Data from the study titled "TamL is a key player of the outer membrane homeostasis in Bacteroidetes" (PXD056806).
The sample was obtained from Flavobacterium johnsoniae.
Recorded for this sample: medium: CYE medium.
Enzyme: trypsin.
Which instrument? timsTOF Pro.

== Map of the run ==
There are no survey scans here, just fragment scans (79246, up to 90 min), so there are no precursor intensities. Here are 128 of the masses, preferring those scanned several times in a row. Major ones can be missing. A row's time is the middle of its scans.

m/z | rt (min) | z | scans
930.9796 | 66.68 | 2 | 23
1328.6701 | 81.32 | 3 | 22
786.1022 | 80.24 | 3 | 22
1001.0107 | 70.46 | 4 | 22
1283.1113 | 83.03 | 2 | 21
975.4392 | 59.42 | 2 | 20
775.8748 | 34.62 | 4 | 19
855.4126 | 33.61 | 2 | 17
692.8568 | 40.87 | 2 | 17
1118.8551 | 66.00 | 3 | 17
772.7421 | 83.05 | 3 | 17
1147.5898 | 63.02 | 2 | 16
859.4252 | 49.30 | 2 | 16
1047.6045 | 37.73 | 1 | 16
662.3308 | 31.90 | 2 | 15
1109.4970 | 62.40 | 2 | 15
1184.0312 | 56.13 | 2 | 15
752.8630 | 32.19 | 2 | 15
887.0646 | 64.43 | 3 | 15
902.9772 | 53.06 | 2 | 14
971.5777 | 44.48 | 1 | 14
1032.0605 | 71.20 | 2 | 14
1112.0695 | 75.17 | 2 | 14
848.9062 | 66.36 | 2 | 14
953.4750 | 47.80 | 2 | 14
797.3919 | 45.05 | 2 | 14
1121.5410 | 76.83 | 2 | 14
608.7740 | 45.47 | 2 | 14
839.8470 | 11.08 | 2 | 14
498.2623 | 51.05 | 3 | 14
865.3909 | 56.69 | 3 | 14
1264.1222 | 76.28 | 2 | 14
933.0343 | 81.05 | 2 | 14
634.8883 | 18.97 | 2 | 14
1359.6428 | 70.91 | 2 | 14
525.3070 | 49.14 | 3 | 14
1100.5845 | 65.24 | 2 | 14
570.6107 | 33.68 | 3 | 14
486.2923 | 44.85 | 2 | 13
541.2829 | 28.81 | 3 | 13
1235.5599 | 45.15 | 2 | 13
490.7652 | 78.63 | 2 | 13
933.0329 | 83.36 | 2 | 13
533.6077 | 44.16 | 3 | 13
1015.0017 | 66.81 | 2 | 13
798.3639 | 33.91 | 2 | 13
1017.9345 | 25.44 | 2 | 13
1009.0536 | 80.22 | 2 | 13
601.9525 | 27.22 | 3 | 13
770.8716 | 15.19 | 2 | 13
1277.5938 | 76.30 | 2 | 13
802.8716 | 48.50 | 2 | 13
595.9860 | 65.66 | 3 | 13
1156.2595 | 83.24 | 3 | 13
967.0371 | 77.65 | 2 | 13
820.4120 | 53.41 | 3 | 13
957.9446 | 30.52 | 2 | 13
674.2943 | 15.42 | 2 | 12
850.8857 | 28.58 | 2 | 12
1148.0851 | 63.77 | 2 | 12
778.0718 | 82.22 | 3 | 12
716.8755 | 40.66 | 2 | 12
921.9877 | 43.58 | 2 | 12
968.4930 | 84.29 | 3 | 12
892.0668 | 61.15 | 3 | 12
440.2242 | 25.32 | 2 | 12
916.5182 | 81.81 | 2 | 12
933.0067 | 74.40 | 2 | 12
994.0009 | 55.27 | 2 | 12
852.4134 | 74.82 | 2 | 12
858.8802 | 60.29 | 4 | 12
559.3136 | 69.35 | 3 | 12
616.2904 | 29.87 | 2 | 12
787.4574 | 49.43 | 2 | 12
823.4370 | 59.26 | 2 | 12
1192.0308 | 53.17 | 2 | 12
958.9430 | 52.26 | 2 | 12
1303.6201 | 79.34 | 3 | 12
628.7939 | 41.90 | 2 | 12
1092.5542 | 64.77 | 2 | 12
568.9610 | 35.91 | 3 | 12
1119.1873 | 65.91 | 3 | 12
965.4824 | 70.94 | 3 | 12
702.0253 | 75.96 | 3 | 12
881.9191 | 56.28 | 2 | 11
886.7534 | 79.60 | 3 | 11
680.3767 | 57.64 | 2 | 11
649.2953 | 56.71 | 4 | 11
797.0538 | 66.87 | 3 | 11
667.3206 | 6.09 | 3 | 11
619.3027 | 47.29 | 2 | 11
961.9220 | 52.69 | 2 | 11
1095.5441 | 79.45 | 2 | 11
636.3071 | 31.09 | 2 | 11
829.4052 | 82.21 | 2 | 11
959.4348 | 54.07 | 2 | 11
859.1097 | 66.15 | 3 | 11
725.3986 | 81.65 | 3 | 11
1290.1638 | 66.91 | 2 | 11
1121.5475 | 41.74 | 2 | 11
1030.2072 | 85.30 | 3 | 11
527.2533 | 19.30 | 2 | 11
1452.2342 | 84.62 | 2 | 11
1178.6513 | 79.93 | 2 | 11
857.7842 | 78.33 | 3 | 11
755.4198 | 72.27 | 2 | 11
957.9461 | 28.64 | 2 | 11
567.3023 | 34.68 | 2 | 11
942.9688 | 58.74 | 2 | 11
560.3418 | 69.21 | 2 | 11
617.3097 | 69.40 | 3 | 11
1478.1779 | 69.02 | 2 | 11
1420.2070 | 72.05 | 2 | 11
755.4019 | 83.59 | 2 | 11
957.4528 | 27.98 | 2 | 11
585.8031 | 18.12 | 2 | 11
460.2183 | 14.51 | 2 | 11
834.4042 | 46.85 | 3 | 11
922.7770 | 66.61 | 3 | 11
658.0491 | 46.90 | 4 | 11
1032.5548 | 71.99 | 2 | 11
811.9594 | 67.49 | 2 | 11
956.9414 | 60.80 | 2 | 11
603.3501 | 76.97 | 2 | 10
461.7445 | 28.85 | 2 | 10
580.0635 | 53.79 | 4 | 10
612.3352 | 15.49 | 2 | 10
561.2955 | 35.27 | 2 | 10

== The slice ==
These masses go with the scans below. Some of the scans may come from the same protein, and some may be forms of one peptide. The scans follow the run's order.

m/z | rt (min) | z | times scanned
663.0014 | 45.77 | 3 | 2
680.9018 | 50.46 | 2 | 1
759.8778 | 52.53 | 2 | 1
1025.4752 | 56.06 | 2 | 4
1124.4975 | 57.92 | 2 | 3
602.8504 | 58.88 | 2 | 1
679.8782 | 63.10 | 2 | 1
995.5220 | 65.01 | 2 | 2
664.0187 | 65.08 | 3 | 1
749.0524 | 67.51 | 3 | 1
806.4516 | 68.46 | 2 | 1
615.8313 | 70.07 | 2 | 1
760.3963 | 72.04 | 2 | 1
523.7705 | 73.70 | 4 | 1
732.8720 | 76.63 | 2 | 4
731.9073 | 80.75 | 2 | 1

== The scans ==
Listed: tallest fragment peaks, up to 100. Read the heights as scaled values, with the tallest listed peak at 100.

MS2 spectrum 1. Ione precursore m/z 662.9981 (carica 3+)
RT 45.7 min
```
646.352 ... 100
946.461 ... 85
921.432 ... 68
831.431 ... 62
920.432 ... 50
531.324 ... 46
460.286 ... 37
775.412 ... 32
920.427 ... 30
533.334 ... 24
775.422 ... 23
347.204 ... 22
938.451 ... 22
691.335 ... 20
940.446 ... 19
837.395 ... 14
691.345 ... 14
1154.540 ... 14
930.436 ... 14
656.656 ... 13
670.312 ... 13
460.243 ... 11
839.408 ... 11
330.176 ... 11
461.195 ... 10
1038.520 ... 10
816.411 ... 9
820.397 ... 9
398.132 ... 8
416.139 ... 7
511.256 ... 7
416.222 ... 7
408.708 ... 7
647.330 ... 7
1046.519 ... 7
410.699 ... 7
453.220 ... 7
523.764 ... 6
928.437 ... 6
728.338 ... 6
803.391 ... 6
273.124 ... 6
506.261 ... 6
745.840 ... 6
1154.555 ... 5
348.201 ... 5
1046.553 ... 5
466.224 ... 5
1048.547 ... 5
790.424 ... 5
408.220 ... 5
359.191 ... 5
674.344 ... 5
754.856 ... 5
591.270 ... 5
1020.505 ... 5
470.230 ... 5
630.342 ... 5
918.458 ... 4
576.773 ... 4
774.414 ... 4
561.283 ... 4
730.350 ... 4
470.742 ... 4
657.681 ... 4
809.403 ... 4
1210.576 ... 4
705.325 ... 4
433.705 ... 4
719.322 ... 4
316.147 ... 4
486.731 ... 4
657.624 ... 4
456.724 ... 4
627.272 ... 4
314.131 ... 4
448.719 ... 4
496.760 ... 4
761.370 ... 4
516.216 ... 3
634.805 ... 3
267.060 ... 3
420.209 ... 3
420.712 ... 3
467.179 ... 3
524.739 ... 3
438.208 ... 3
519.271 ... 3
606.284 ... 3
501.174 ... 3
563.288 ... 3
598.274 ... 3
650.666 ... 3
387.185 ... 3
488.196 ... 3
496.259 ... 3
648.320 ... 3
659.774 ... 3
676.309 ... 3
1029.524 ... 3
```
Possible sequences: not identified

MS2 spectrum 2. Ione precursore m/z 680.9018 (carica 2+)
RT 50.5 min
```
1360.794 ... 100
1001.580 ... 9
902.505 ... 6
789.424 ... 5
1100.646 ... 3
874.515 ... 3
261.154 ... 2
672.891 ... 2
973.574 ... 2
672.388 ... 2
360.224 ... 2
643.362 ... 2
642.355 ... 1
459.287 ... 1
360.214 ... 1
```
Possible sequences:
  RVLSGEFIVVNK (0.90)
Peak assignments: 261.15: y2; 360.22: y3; 459.29: y4; 642.36: b6; 672.39: parent-NH3^2; 672.89: parent-NH3^2+i; 789.42: b7; 874.52: a8; 902.51: b8; 973.57: a9; 1001.58: b9; 1100.65: b10; 1360.79: parent

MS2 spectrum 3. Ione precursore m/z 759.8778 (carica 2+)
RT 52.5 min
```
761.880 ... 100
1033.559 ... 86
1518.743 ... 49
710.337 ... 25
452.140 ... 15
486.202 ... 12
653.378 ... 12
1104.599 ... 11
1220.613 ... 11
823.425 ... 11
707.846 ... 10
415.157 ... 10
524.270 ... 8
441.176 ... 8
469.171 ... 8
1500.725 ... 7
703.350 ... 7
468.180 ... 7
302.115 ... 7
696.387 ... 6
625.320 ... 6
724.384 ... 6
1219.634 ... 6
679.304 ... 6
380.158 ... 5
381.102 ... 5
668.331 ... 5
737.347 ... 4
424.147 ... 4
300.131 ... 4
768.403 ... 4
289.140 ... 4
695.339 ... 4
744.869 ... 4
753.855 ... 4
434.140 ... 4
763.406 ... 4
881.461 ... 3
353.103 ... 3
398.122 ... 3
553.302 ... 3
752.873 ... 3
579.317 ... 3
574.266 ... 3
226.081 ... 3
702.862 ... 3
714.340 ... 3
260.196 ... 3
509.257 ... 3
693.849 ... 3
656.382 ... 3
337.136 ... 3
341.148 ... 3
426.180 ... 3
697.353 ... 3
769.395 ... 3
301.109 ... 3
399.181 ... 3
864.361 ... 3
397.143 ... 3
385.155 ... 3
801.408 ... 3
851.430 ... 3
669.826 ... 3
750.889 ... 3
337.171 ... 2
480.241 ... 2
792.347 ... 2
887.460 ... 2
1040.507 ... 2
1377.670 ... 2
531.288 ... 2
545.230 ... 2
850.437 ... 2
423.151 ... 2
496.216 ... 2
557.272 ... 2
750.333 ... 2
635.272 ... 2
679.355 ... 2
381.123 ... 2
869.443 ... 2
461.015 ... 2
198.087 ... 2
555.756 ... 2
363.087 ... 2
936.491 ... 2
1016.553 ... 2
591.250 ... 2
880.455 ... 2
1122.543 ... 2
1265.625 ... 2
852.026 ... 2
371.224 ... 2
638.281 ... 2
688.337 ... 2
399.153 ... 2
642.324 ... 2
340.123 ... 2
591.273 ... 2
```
Possible sequences:
  NGQDAPLIADDVYK (0.99)
Peak assignments: 300.13: b3; 397.14: b4-H2O; 415.16: b4; 468.18: b5-H2O; 469.17: b5-NH3; 486.20: b5; 524.27: y4; 625.32: PLIADD internal; 679.30: b7-NH3; 693.85: y13-H2O^2; 702.86: y13^2; 710.34: y6; 823.43: y7; 880.46: b9; 936.49: y8; 1033.56: y9; 1104.60: y10; 1219.63: y11; 1518.74: parent

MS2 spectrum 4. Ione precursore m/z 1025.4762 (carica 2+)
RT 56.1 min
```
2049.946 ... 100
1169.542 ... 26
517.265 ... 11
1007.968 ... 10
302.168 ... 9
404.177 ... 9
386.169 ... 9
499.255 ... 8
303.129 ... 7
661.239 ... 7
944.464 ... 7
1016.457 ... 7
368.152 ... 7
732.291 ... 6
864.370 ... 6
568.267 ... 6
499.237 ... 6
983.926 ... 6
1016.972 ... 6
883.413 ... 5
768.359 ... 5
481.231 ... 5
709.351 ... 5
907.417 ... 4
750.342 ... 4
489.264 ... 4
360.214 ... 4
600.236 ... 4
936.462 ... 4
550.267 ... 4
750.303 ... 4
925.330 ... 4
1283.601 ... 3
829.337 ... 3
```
Possible sequences:
  SNTTISYNPESFTYSNPK (0.90)
Peak assignments: 302.17: TIS internal; 303.13: b3; 386.17: b4-H2O; 404.18: b4; 489.26: a5; 499.26: b5-H2O; 517.27: b5; 709.35: y6; 864.37: b8-NH3; 1016.46: parent-H2O^2; 1169.54: y10; 1283.60: y11; 2049.95: parent

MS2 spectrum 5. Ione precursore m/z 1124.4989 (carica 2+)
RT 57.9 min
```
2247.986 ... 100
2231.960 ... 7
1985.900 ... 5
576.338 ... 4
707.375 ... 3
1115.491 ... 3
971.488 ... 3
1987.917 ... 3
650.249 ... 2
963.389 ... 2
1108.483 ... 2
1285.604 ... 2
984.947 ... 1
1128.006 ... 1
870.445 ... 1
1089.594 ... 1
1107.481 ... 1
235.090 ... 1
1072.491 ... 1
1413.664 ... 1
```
Possible sequences:
  MMC(+57.02)LNGQQGEQTYMSTLQK (0.90)
Peak assignments: 235.09: a2; 576.34: y5; 650.25: b5; 707.38: y6; 870.45: y7; 963.39: b8; 971.49: y8; 984.95: y17-NH3^2; 1115.49: parent-H2O^2; 1285.60: y11; 1413.66: y12; 1985.90: y17; 2247.99: parent

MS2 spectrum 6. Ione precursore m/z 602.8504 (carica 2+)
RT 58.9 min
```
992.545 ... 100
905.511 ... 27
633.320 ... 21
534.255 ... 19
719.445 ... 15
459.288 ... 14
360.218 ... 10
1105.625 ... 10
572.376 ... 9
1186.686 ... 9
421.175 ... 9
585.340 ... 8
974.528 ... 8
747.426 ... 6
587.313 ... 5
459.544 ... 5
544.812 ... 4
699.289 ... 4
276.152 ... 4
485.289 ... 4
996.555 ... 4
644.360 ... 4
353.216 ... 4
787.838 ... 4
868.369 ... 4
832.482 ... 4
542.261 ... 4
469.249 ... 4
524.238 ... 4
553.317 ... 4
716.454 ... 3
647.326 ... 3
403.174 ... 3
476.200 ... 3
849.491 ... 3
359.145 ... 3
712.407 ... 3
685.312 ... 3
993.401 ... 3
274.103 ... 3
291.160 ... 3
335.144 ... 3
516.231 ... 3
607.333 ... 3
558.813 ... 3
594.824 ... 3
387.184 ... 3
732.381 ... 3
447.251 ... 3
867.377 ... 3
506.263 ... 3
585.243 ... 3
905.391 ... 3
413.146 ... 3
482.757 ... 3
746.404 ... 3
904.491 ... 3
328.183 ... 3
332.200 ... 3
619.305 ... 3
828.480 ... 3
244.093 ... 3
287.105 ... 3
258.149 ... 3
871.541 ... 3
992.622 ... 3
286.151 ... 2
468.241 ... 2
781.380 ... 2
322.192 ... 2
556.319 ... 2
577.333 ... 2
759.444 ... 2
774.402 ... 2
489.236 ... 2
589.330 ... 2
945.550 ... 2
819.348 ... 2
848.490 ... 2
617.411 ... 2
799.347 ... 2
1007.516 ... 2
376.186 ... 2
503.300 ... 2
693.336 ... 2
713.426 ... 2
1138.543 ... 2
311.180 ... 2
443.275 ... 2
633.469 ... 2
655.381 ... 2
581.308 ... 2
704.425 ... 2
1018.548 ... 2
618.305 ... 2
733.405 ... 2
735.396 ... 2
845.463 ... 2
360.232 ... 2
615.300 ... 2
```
Against scan 2, the neutral mass is about 156.10 Da lighter. The peaks in common include scan 2's y3 and y4. Moved by the same mass: scan 2's b7 to 633.32 (b6 here), b8 to 746.40 (b7 here), b9 to 845.46 (b8 here).
Possible sequences:
  VLSGEFIVVNK (0.99)
Peak assignments: 274.10: SGE internal; 360.22: y3; 360.23: y6^2; 421.18: SGEF internal; 459.29: y4; 468.24: b5-H2O; 544.81: y10-NH3^2; 553.32: y10^2; 572.38: y5; 633.32: b6; 719.45: y6; 746.40: b7; 845.46: b8; 848.49: y7; 905.51: y8; 974.53: y9-H2O; 992.55: y9; 1105.63: y10

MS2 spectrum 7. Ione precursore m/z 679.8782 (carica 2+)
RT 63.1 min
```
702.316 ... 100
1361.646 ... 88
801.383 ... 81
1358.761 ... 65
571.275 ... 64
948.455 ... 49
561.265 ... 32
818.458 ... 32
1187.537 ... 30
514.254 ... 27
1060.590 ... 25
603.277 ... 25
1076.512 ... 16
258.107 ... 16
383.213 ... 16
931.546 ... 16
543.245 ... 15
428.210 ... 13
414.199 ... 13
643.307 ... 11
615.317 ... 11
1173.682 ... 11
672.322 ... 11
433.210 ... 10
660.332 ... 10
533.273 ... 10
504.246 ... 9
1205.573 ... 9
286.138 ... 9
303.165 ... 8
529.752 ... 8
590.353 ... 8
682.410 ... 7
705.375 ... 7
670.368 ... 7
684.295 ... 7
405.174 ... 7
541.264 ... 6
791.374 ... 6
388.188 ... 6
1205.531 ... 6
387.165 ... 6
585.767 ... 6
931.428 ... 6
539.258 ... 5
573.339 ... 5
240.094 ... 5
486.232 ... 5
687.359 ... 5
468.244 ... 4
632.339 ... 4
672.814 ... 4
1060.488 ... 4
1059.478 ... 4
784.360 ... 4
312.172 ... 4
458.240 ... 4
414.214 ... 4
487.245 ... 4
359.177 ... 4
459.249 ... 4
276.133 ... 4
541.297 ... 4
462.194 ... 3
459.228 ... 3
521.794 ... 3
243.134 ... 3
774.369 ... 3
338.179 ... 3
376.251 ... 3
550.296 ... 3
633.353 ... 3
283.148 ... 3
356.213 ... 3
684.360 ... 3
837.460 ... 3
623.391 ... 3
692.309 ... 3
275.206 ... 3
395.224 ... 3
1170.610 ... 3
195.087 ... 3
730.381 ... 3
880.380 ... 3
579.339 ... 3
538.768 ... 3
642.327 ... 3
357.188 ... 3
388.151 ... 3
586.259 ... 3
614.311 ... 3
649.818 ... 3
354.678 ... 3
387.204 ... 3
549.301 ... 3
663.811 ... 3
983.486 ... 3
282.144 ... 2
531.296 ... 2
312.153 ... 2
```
Possible sequences:
  NALEIIDDVTKK (0.90)
Peak assignments: 275.21: y2; 282.14: b3-NH3; 376.25: y3; 428.21: b4; 521.79: y9-H2O^2; 541.30: b5; 590.35: y5; 687.36: y6-H2O; 705.38: y6; 818.46: y7; 931.55: y8; 983.49: b9; 1060.59: y9; 1173.68: y10

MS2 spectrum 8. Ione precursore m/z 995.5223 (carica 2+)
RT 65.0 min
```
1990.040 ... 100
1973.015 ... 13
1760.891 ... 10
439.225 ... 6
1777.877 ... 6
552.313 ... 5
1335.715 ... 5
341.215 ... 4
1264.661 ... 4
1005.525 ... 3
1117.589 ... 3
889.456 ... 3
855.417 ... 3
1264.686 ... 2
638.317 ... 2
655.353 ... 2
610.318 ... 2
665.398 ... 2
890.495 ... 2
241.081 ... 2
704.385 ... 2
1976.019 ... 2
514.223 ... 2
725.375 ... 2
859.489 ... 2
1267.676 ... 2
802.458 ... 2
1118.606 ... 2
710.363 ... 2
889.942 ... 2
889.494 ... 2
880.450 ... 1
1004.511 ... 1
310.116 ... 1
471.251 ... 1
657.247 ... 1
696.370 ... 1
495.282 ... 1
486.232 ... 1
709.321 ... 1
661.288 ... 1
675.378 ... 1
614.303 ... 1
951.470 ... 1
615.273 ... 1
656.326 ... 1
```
Possible sequences:
  VIQENAAFLDSHIIYTR (0.99)
Peak assignments: 341.22: b3; 439.23: y3; 552.31: y4; 638.32: b6-NH3; 655.35: b6; 665.40: y5; 802.46: y6; 880.45: y15-H2O^2; 889.46: y15^2; 889.49: y7; 1004.51: y8; 1117.59: y9; 1264.66: y10; 1335.72: y11; 1760.89: y15-NH3; 1777.88: y15; 1990.04: parent

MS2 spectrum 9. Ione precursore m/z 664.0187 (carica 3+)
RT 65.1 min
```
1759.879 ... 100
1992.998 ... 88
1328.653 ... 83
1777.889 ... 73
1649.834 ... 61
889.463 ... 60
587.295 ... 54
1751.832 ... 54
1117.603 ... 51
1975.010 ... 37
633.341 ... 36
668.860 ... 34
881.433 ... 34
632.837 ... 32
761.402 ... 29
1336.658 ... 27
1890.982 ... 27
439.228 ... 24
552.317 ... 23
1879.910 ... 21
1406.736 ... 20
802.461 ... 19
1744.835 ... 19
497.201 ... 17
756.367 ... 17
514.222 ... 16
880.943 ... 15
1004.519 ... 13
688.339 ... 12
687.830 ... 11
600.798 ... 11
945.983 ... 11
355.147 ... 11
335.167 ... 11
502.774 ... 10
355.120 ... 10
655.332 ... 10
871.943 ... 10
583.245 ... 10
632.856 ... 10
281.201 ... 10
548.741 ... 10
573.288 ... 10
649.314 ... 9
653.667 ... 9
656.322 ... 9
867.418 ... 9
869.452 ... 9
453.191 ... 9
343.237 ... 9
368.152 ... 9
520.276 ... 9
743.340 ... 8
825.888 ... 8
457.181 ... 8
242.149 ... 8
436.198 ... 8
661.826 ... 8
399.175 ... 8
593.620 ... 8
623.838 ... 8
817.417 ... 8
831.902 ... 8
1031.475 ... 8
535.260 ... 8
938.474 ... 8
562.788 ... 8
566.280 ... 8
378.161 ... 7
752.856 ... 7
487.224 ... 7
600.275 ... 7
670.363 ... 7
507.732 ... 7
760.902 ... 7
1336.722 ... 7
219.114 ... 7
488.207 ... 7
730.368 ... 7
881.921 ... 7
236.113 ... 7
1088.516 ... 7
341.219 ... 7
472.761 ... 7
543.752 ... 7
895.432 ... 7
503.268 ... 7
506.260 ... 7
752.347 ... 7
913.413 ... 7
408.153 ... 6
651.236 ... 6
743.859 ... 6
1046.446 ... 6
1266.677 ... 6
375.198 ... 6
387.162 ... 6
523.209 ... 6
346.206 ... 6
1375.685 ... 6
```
The same neutral mass as scan 8, at another charge and at about the same time. Shared peaks include that scan's b3, y3, y4, y6, y8, y9, y15 and y15^2.
Possible sequences:
  VIQENAAFLDSHIIYTR (0.99)
Peak assignments: 341.22: b3; 439.23: y3; 552.32: y4; 623.84: y10-H2O^2; 632.84: y10^2; 633.34: y10^2+i; 655.33: b6; 760.90: y13^2; 802.46: y6; 880.94: y15-NH3^2; 889.46: y15^2; 945.98: y16^2; 1004.52: y8; 1117.60: y9; 1406.74: y12; 1649.83: y14; 1759.88: y15-H2O; 1777.89: y15; 1890.98: y16
Likely interfering peptide: IKTFESSLMSLSHDELR, charge 3, m/z 665.01; its peaks: 343.24: b3; 756.37: y6; 869.45: y7; 1751.83: y15

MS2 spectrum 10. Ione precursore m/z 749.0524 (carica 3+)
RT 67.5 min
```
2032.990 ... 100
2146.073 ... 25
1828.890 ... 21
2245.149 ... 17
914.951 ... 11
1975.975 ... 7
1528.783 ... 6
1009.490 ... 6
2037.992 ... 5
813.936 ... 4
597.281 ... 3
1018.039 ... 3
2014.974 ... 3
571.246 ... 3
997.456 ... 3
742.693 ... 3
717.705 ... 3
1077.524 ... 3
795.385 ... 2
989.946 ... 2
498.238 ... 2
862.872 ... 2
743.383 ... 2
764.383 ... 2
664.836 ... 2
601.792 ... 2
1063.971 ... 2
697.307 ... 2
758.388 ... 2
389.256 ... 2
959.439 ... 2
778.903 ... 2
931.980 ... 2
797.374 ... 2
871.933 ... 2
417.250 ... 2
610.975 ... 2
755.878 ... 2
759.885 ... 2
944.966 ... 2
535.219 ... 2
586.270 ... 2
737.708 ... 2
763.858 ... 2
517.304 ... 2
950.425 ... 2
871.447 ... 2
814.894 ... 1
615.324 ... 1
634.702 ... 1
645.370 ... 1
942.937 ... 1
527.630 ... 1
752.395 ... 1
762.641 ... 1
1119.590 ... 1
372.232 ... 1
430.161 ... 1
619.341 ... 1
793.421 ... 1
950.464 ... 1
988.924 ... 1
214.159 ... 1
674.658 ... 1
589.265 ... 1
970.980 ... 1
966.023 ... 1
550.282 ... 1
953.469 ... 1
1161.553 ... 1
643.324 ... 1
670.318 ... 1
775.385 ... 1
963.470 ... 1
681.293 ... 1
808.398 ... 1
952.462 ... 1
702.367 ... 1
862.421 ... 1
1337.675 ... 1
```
Possible sequences:
  VIGFSDVTVLHNHLNTMGYK (0.99)
Peak assignments: 389.26: a4; 417.25: b4; 498.24: y4; 743.38: parent-NH3^3; 755.88: y13-NH3^2; 758.39: b14-NH3^2; 764.38: y13^2; 808.40: y7-H2O; 813.94: y14^2; 862.42: y15-H2O^2; 871.45: y15^2; 914.95: y16^2; 963.47: y8; 1077.52: y9; 1828.89: y16; 1975.98: y17; 2014.97: y18-H2O; 2032.99: y18; 2146.07: y19; 2245.15: parent

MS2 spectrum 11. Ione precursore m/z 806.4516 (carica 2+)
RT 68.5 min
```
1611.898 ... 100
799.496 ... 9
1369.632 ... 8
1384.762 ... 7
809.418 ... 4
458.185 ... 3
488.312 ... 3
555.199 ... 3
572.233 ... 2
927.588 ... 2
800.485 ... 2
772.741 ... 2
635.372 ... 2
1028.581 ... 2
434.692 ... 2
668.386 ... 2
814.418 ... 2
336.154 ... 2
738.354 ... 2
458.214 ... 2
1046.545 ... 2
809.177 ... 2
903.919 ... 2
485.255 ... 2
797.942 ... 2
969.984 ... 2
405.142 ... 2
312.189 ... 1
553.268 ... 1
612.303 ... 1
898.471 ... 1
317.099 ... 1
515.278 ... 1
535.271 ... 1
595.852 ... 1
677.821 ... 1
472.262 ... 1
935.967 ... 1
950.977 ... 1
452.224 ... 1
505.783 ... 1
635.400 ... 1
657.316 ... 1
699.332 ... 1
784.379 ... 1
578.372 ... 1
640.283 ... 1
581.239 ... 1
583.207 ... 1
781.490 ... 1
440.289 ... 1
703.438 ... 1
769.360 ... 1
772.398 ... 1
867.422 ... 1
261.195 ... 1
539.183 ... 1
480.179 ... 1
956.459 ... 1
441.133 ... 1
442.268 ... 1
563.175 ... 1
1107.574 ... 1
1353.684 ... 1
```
Possible sequences:
  NIDDNLKPTIDLLK (0.99)
Peak assignments: 458.19: b4; 488.31: y4; 555.20: b5-NH3; 572.23: b5; 635.37: y11^2; 781.49: y7-H2O; 797.94: parent-NH3^2; 799.50: y7; 927.59: y8; 1107.57: b10-NH3; 1384.76: y12; 1611.90: parent

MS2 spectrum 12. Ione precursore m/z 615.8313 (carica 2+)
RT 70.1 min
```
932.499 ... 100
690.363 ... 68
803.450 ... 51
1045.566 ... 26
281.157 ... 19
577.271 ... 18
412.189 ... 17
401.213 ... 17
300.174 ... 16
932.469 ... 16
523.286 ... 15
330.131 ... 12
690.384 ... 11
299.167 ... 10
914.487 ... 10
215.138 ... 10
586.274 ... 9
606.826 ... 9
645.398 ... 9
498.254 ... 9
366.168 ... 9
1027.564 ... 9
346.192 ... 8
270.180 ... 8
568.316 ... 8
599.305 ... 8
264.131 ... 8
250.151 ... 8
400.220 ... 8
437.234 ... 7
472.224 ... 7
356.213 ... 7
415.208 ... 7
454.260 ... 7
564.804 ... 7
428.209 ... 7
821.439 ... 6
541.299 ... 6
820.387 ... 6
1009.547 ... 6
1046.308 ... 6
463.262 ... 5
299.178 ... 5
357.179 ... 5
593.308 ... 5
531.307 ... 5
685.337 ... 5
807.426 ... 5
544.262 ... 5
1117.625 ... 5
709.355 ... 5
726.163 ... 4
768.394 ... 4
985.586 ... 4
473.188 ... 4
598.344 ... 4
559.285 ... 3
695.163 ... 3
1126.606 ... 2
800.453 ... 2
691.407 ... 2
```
Compared with scan 7, this peptide measures about 128.09 Da lighter. Shared peaks include that scan's b4 and b5. Moved by the same mass: scan 7's y6 to 577.27 (y5 here), y7 to 690.36 (y6 here), y8 to 803.45 (y7 here), y9 to 932.50 (y8 here), y10 to 1045.57 (y9 here).
Possible sequences:
  NALEIIDDVTK (0.90)
Peak assignments: 281.16: b3-H2O; 299.17: b3; 356.21: LEI internal; 428.21: b4; 523.29: y9^2; 541.30: b5; 577.27: y5; 606.83: parent-H2O^2; 690.36: y6; 803.45: y7; 914.49: y8-H2O; 932.50: y8; 1027.56: y9-H2O; 1045.57: y9

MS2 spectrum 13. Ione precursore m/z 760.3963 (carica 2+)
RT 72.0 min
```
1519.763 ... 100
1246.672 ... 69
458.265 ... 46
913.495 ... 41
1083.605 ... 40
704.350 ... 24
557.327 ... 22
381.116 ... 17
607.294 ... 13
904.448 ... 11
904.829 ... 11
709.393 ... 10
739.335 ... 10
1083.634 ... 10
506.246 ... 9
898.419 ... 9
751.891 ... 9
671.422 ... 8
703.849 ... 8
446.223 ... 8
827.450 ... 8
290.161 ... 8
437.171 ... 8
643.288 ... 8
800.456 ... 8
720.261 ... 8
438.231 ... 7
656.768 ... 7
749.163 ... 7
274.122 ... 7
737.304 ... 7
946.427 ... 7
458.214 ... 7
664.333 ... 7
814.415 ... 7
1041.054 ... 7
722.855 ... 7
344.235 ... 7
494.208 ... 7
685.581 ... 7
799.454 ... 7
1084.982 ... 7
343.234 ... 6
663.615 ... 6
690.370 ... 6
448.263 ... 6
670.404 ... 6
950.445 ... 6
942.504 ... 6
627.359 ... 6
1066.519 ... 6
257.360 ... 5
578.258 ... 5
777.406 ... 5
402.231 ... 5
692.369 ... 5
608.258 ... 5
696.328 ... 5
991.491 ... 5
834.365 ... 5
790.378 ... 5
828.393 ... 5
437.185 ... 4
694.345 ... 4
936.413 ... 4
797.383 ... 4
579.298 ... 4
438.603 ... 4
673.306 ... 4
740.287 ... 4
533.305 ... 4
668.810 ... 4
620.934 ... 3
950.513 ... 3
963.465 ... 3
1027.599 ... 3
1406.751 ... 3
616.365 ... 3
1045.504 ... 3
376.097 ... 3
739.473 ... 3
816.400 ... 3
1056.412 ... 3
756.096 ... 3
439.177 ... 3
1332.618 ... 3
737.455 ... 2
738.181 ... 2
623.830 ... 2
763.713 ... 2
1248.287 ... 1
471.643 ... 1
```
Possible sequences:
  LC(+57.02)YGLNELVDPVK (0.99)
Peak assignments: 274.12: b2; 343.23: y3; 437.19: b3; 458.27: y4; 494.21: b4; 533.31: y10-H2O^2; 557.33: y5; 579.30: a5; 607.29: b5; 623.83: y11^2; 670.40: y6; 703.85: y12^2; 751.89: parent-NH3^2; 799.45: y7; 913.50: y8; 946.43: b8-NH3; 963.47: b8; 1045.50: b9-NH3; 1083.61: y10; 1246.67: y11

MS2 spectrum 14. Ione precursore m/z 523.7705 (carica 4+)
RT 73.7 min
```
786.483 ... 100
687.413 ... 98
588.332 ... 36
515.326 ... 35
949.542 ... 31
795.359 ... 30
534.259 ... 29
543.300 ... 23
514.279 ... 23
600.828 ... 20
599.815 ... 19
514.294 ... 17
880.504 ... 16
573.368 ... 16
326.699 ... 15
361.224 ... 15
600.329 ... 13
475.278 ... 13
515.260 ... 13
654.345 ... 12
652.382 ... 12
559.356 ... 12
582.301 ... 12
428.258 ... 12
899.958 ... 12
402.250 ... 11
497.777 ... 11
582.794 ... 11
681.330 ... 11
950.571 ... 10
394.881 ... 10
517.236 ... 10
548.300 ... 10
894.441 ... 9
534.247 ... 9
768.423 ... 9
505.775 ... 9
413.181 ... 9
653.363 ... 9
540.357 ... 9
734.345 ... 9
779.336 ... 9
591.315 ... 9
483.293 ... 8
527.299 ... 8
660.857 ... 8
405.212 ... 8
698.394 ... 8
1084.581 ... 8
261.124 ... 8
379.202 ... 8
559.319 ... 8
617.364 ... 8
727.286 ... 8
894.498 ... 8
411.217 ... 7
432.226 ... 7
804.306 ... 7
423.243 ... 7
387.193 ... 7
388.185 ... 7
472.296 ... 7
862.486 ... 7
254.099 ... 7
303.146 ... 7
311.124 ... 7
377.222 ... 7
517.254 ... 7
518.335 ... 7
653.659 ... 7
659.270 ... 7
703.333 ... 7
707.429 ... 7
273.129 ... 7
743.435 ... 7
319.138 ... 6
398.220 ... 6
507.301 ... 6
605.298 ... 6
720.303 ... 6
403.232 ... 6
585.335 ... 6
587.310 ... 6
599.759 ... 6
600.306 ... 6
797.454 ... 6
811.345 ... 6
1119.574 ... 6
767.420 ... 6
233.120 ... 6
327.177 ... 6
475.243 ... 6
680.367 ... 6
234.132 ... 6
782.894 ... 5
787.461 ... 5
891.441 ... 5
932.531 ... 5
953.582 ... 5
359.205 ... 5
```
Possible sequences:
  KEEFFNVNGFIDHIQVR (0.99)
Peak assignments: 326.70: y5^2; 387.19: b3; 402.25: y3; 432.23: NGFI internal; 505.78: y8-NH3^2; 514.29: y8^2; 515.33: y4; 517.24: b4-NH3; 534.26: b4; 591.32: y10-NH3^2; 599.82: y10^2; 652.38: y5; 681.33: b5; 767.42: y6; 795.36: b6; 862.49: y7-H2O; 880.50: y7; 894.44: b7; 1084.58: y9

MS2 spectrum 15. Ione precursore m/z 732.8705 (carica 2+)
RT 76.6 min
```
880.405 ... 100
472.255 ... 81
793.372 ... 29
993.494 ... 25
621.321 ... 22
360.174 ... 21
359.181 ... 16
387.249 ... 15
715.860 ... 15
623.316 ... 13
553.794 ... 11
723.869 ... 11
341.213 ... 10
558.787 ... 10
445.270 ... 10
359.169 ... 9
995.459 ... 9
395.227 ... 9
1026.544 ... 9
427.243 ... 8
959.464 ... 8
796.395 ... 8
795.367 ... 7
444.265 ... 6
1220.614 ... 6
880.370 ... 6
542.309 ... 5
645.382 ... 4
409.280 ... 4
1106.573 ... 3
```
Possible sequences:
  MLNLISGDIAMMR (0.99)
Peak assignments: 359.17: b3; 444.27: a4; 472.26: b4; 553.79: y10^2; 621.32: y5; 723.87: parent-H2O^2; 793.37: y7; 880.41: y8; 993.49: y9; 1106.57: y10; 1220.61: y11

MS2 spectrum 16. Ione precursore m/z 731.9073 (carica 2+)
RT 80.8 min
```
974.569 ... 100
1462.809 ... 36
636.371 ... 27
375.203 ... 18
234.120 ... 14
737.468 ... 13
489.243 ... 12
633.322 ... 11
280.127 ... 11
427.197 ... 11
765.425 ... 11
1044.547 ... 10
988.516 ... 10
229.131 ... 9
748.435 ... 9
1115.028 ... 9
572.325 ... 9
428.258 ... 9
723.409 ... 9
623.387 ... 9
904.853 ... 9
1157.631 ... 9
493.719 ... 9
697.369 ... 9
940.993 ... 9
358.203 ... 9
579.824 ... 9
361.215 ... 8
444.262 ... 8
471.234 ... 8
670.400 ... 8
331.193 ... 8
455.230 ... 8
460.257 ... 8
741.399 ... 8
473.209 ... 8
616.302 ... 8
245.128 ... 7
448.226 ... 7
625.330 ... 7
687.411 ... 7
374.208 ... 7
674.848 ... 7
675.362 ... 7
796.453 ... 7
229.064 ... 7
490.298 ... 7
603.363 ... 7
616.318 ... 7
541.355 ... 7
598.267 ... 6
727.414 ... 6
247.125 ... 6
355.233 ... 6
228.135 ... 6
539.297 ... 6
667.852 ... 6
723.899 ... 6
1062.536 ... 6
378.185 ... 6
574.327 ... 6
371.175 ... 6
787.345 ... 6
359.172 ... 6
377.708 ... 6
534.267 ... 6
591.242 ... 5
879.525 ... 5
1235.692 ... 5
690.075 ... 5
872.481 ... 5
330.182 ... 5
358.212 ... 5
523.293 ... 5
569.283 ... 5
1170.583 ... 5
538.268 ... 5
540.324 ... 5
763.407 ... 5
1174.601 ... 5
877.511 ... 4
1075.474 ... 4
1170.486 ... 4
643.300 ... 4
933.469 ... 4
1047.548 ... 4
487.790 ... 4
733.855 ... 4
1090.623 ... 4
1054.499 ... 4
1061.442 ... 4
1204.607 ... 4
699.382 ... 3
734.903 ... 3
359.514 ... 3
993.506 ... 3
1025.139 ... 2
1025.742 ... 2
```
Possible sequences:
  INFNPLQLFQTK (0.99)
Peak assignments: 228.14: b2; 355.23: LQL internal; 358.21: y3-H2O; 359.17: FNP internal; 374.21: y6-NH3^2; 375.20: b3; 471.23: b4-H2O; 487.79: y8^2; 489.24: b4; 523.29: y4; 636.37: y5; 675.36: y11^2; 699.38: b6; 727.41: PLQLFQ internal; 877.51: y7; 974.57: y8; 1235.69: y10; 1462.81: parent

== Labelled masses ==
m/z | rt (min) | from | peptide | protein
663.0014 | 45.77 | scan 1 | no label | -
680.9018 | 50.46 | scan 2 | RVLSGEFIVVNK | Ribonucleoside-diphosphate reductase (A0A1M5T9S9)
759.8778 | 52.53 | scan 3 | NGQDAPLIADDVYK | Ribonucleoside-diphosphate reductase (A0A1M5T9S9)
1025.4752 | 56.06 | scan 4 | SNTTISYNPESFTYSNPK | Glycosyltransferase, catalytic subunit of cellulose synthase and poly-beta-1,6-N-acetylglucosamine synthase (A0A1M7DM90)
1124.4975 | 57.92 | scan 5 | MMC(+57.02)LNGQQGEQTYMSTLQK | DUF306 domain-containing protein (A5FAL0)
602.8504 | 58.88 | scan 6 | VLSGEFIVVNK | Ribonucleoside-diphosphate reductase (A0A1M5T9S9)
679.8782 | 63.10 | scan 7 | NALEIIDDVTKK | Muramoyltetrapeptide carboxypeptidase (A0A1M5H888)
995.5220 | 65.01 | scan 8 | VIQENAAFLDSHIIYTR | Ribonucleoside-diphosphate reductase (A0A1M5T9S9)
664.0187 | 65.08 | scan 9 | VIQENAAFLDSHIIYTR | Ribonucleoside-diphosphate reductase (A0A1M5T9S9)
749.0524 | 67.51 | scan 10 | VIGFSDVTVLHNHLNTMGYK | Muramoyltetrapeptide carboxypeptidase (A0A1M5H888)
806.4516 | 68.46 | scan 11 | NIDDNLKPTIDLLK | Muramoyltetrapeptide carboxypeptidase (A0A1M5H888)
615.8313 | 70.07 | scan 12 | NALEIIDDVTK | Muramoyltetrapeptide carboxypeptidase (A0A1M5H888)
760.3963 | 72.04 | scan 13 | LC(+57.02)YGLNELVDPVK | Ribonucleoside-diphosphate reductase (A0A1M5T9S9)
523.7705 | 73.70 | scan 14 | KEEFFNVNGFIDHIQVR | Glycosyltransferase, catalytic subunit of cellulose synthase and poly-beta-1,6-N-acetylglucosamine synthase (A0A1M7DM90)
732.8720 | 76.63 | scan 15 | MLNLISGDIAMMR | DUF306 domain-containing protein (A5FAL0)
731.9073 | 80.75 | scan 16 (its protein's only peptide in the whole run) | INFNPLQLFQTK | Fucose permease (A0A1M6Q5J1) (rests on one peptide)

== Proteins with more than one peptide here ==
- Scans 2, 3, 6, 8, 9 and 13: 5 peptides of Ribonucleoside-diphosphate reductase (SAMN05444388_11141, A0A1M5T9S9). These scans cover residues 25-37, 108-138 and 629-640 of its 797 residues.
- Scans 4 and 14: 2 peptides of Glycosyltransferase, catalytic subunit of cellulose synthase and poly-beta-1,6-N-acetylglucosamine synthase (SAMN05444388_103204, A0A1M7DM90). These scans cover residues 207-223 and 238-255 of its 368 residues.
- Scans 5 and 15: 2 peptides of DUF306 domain-containing protein (Fjoh_4760, A5FAL0). These scans cover residues 99-117 and 129-141 of its 145 residues.
- Scans 7, 10, 11 and 12: 4 peptides of Muramoyltetrapeptide carboxypeptidase (SAMN05444388_101733, A0A1M5H888). These scans cover residues 57-70, 140-159 and 282-293 of its 334 residues.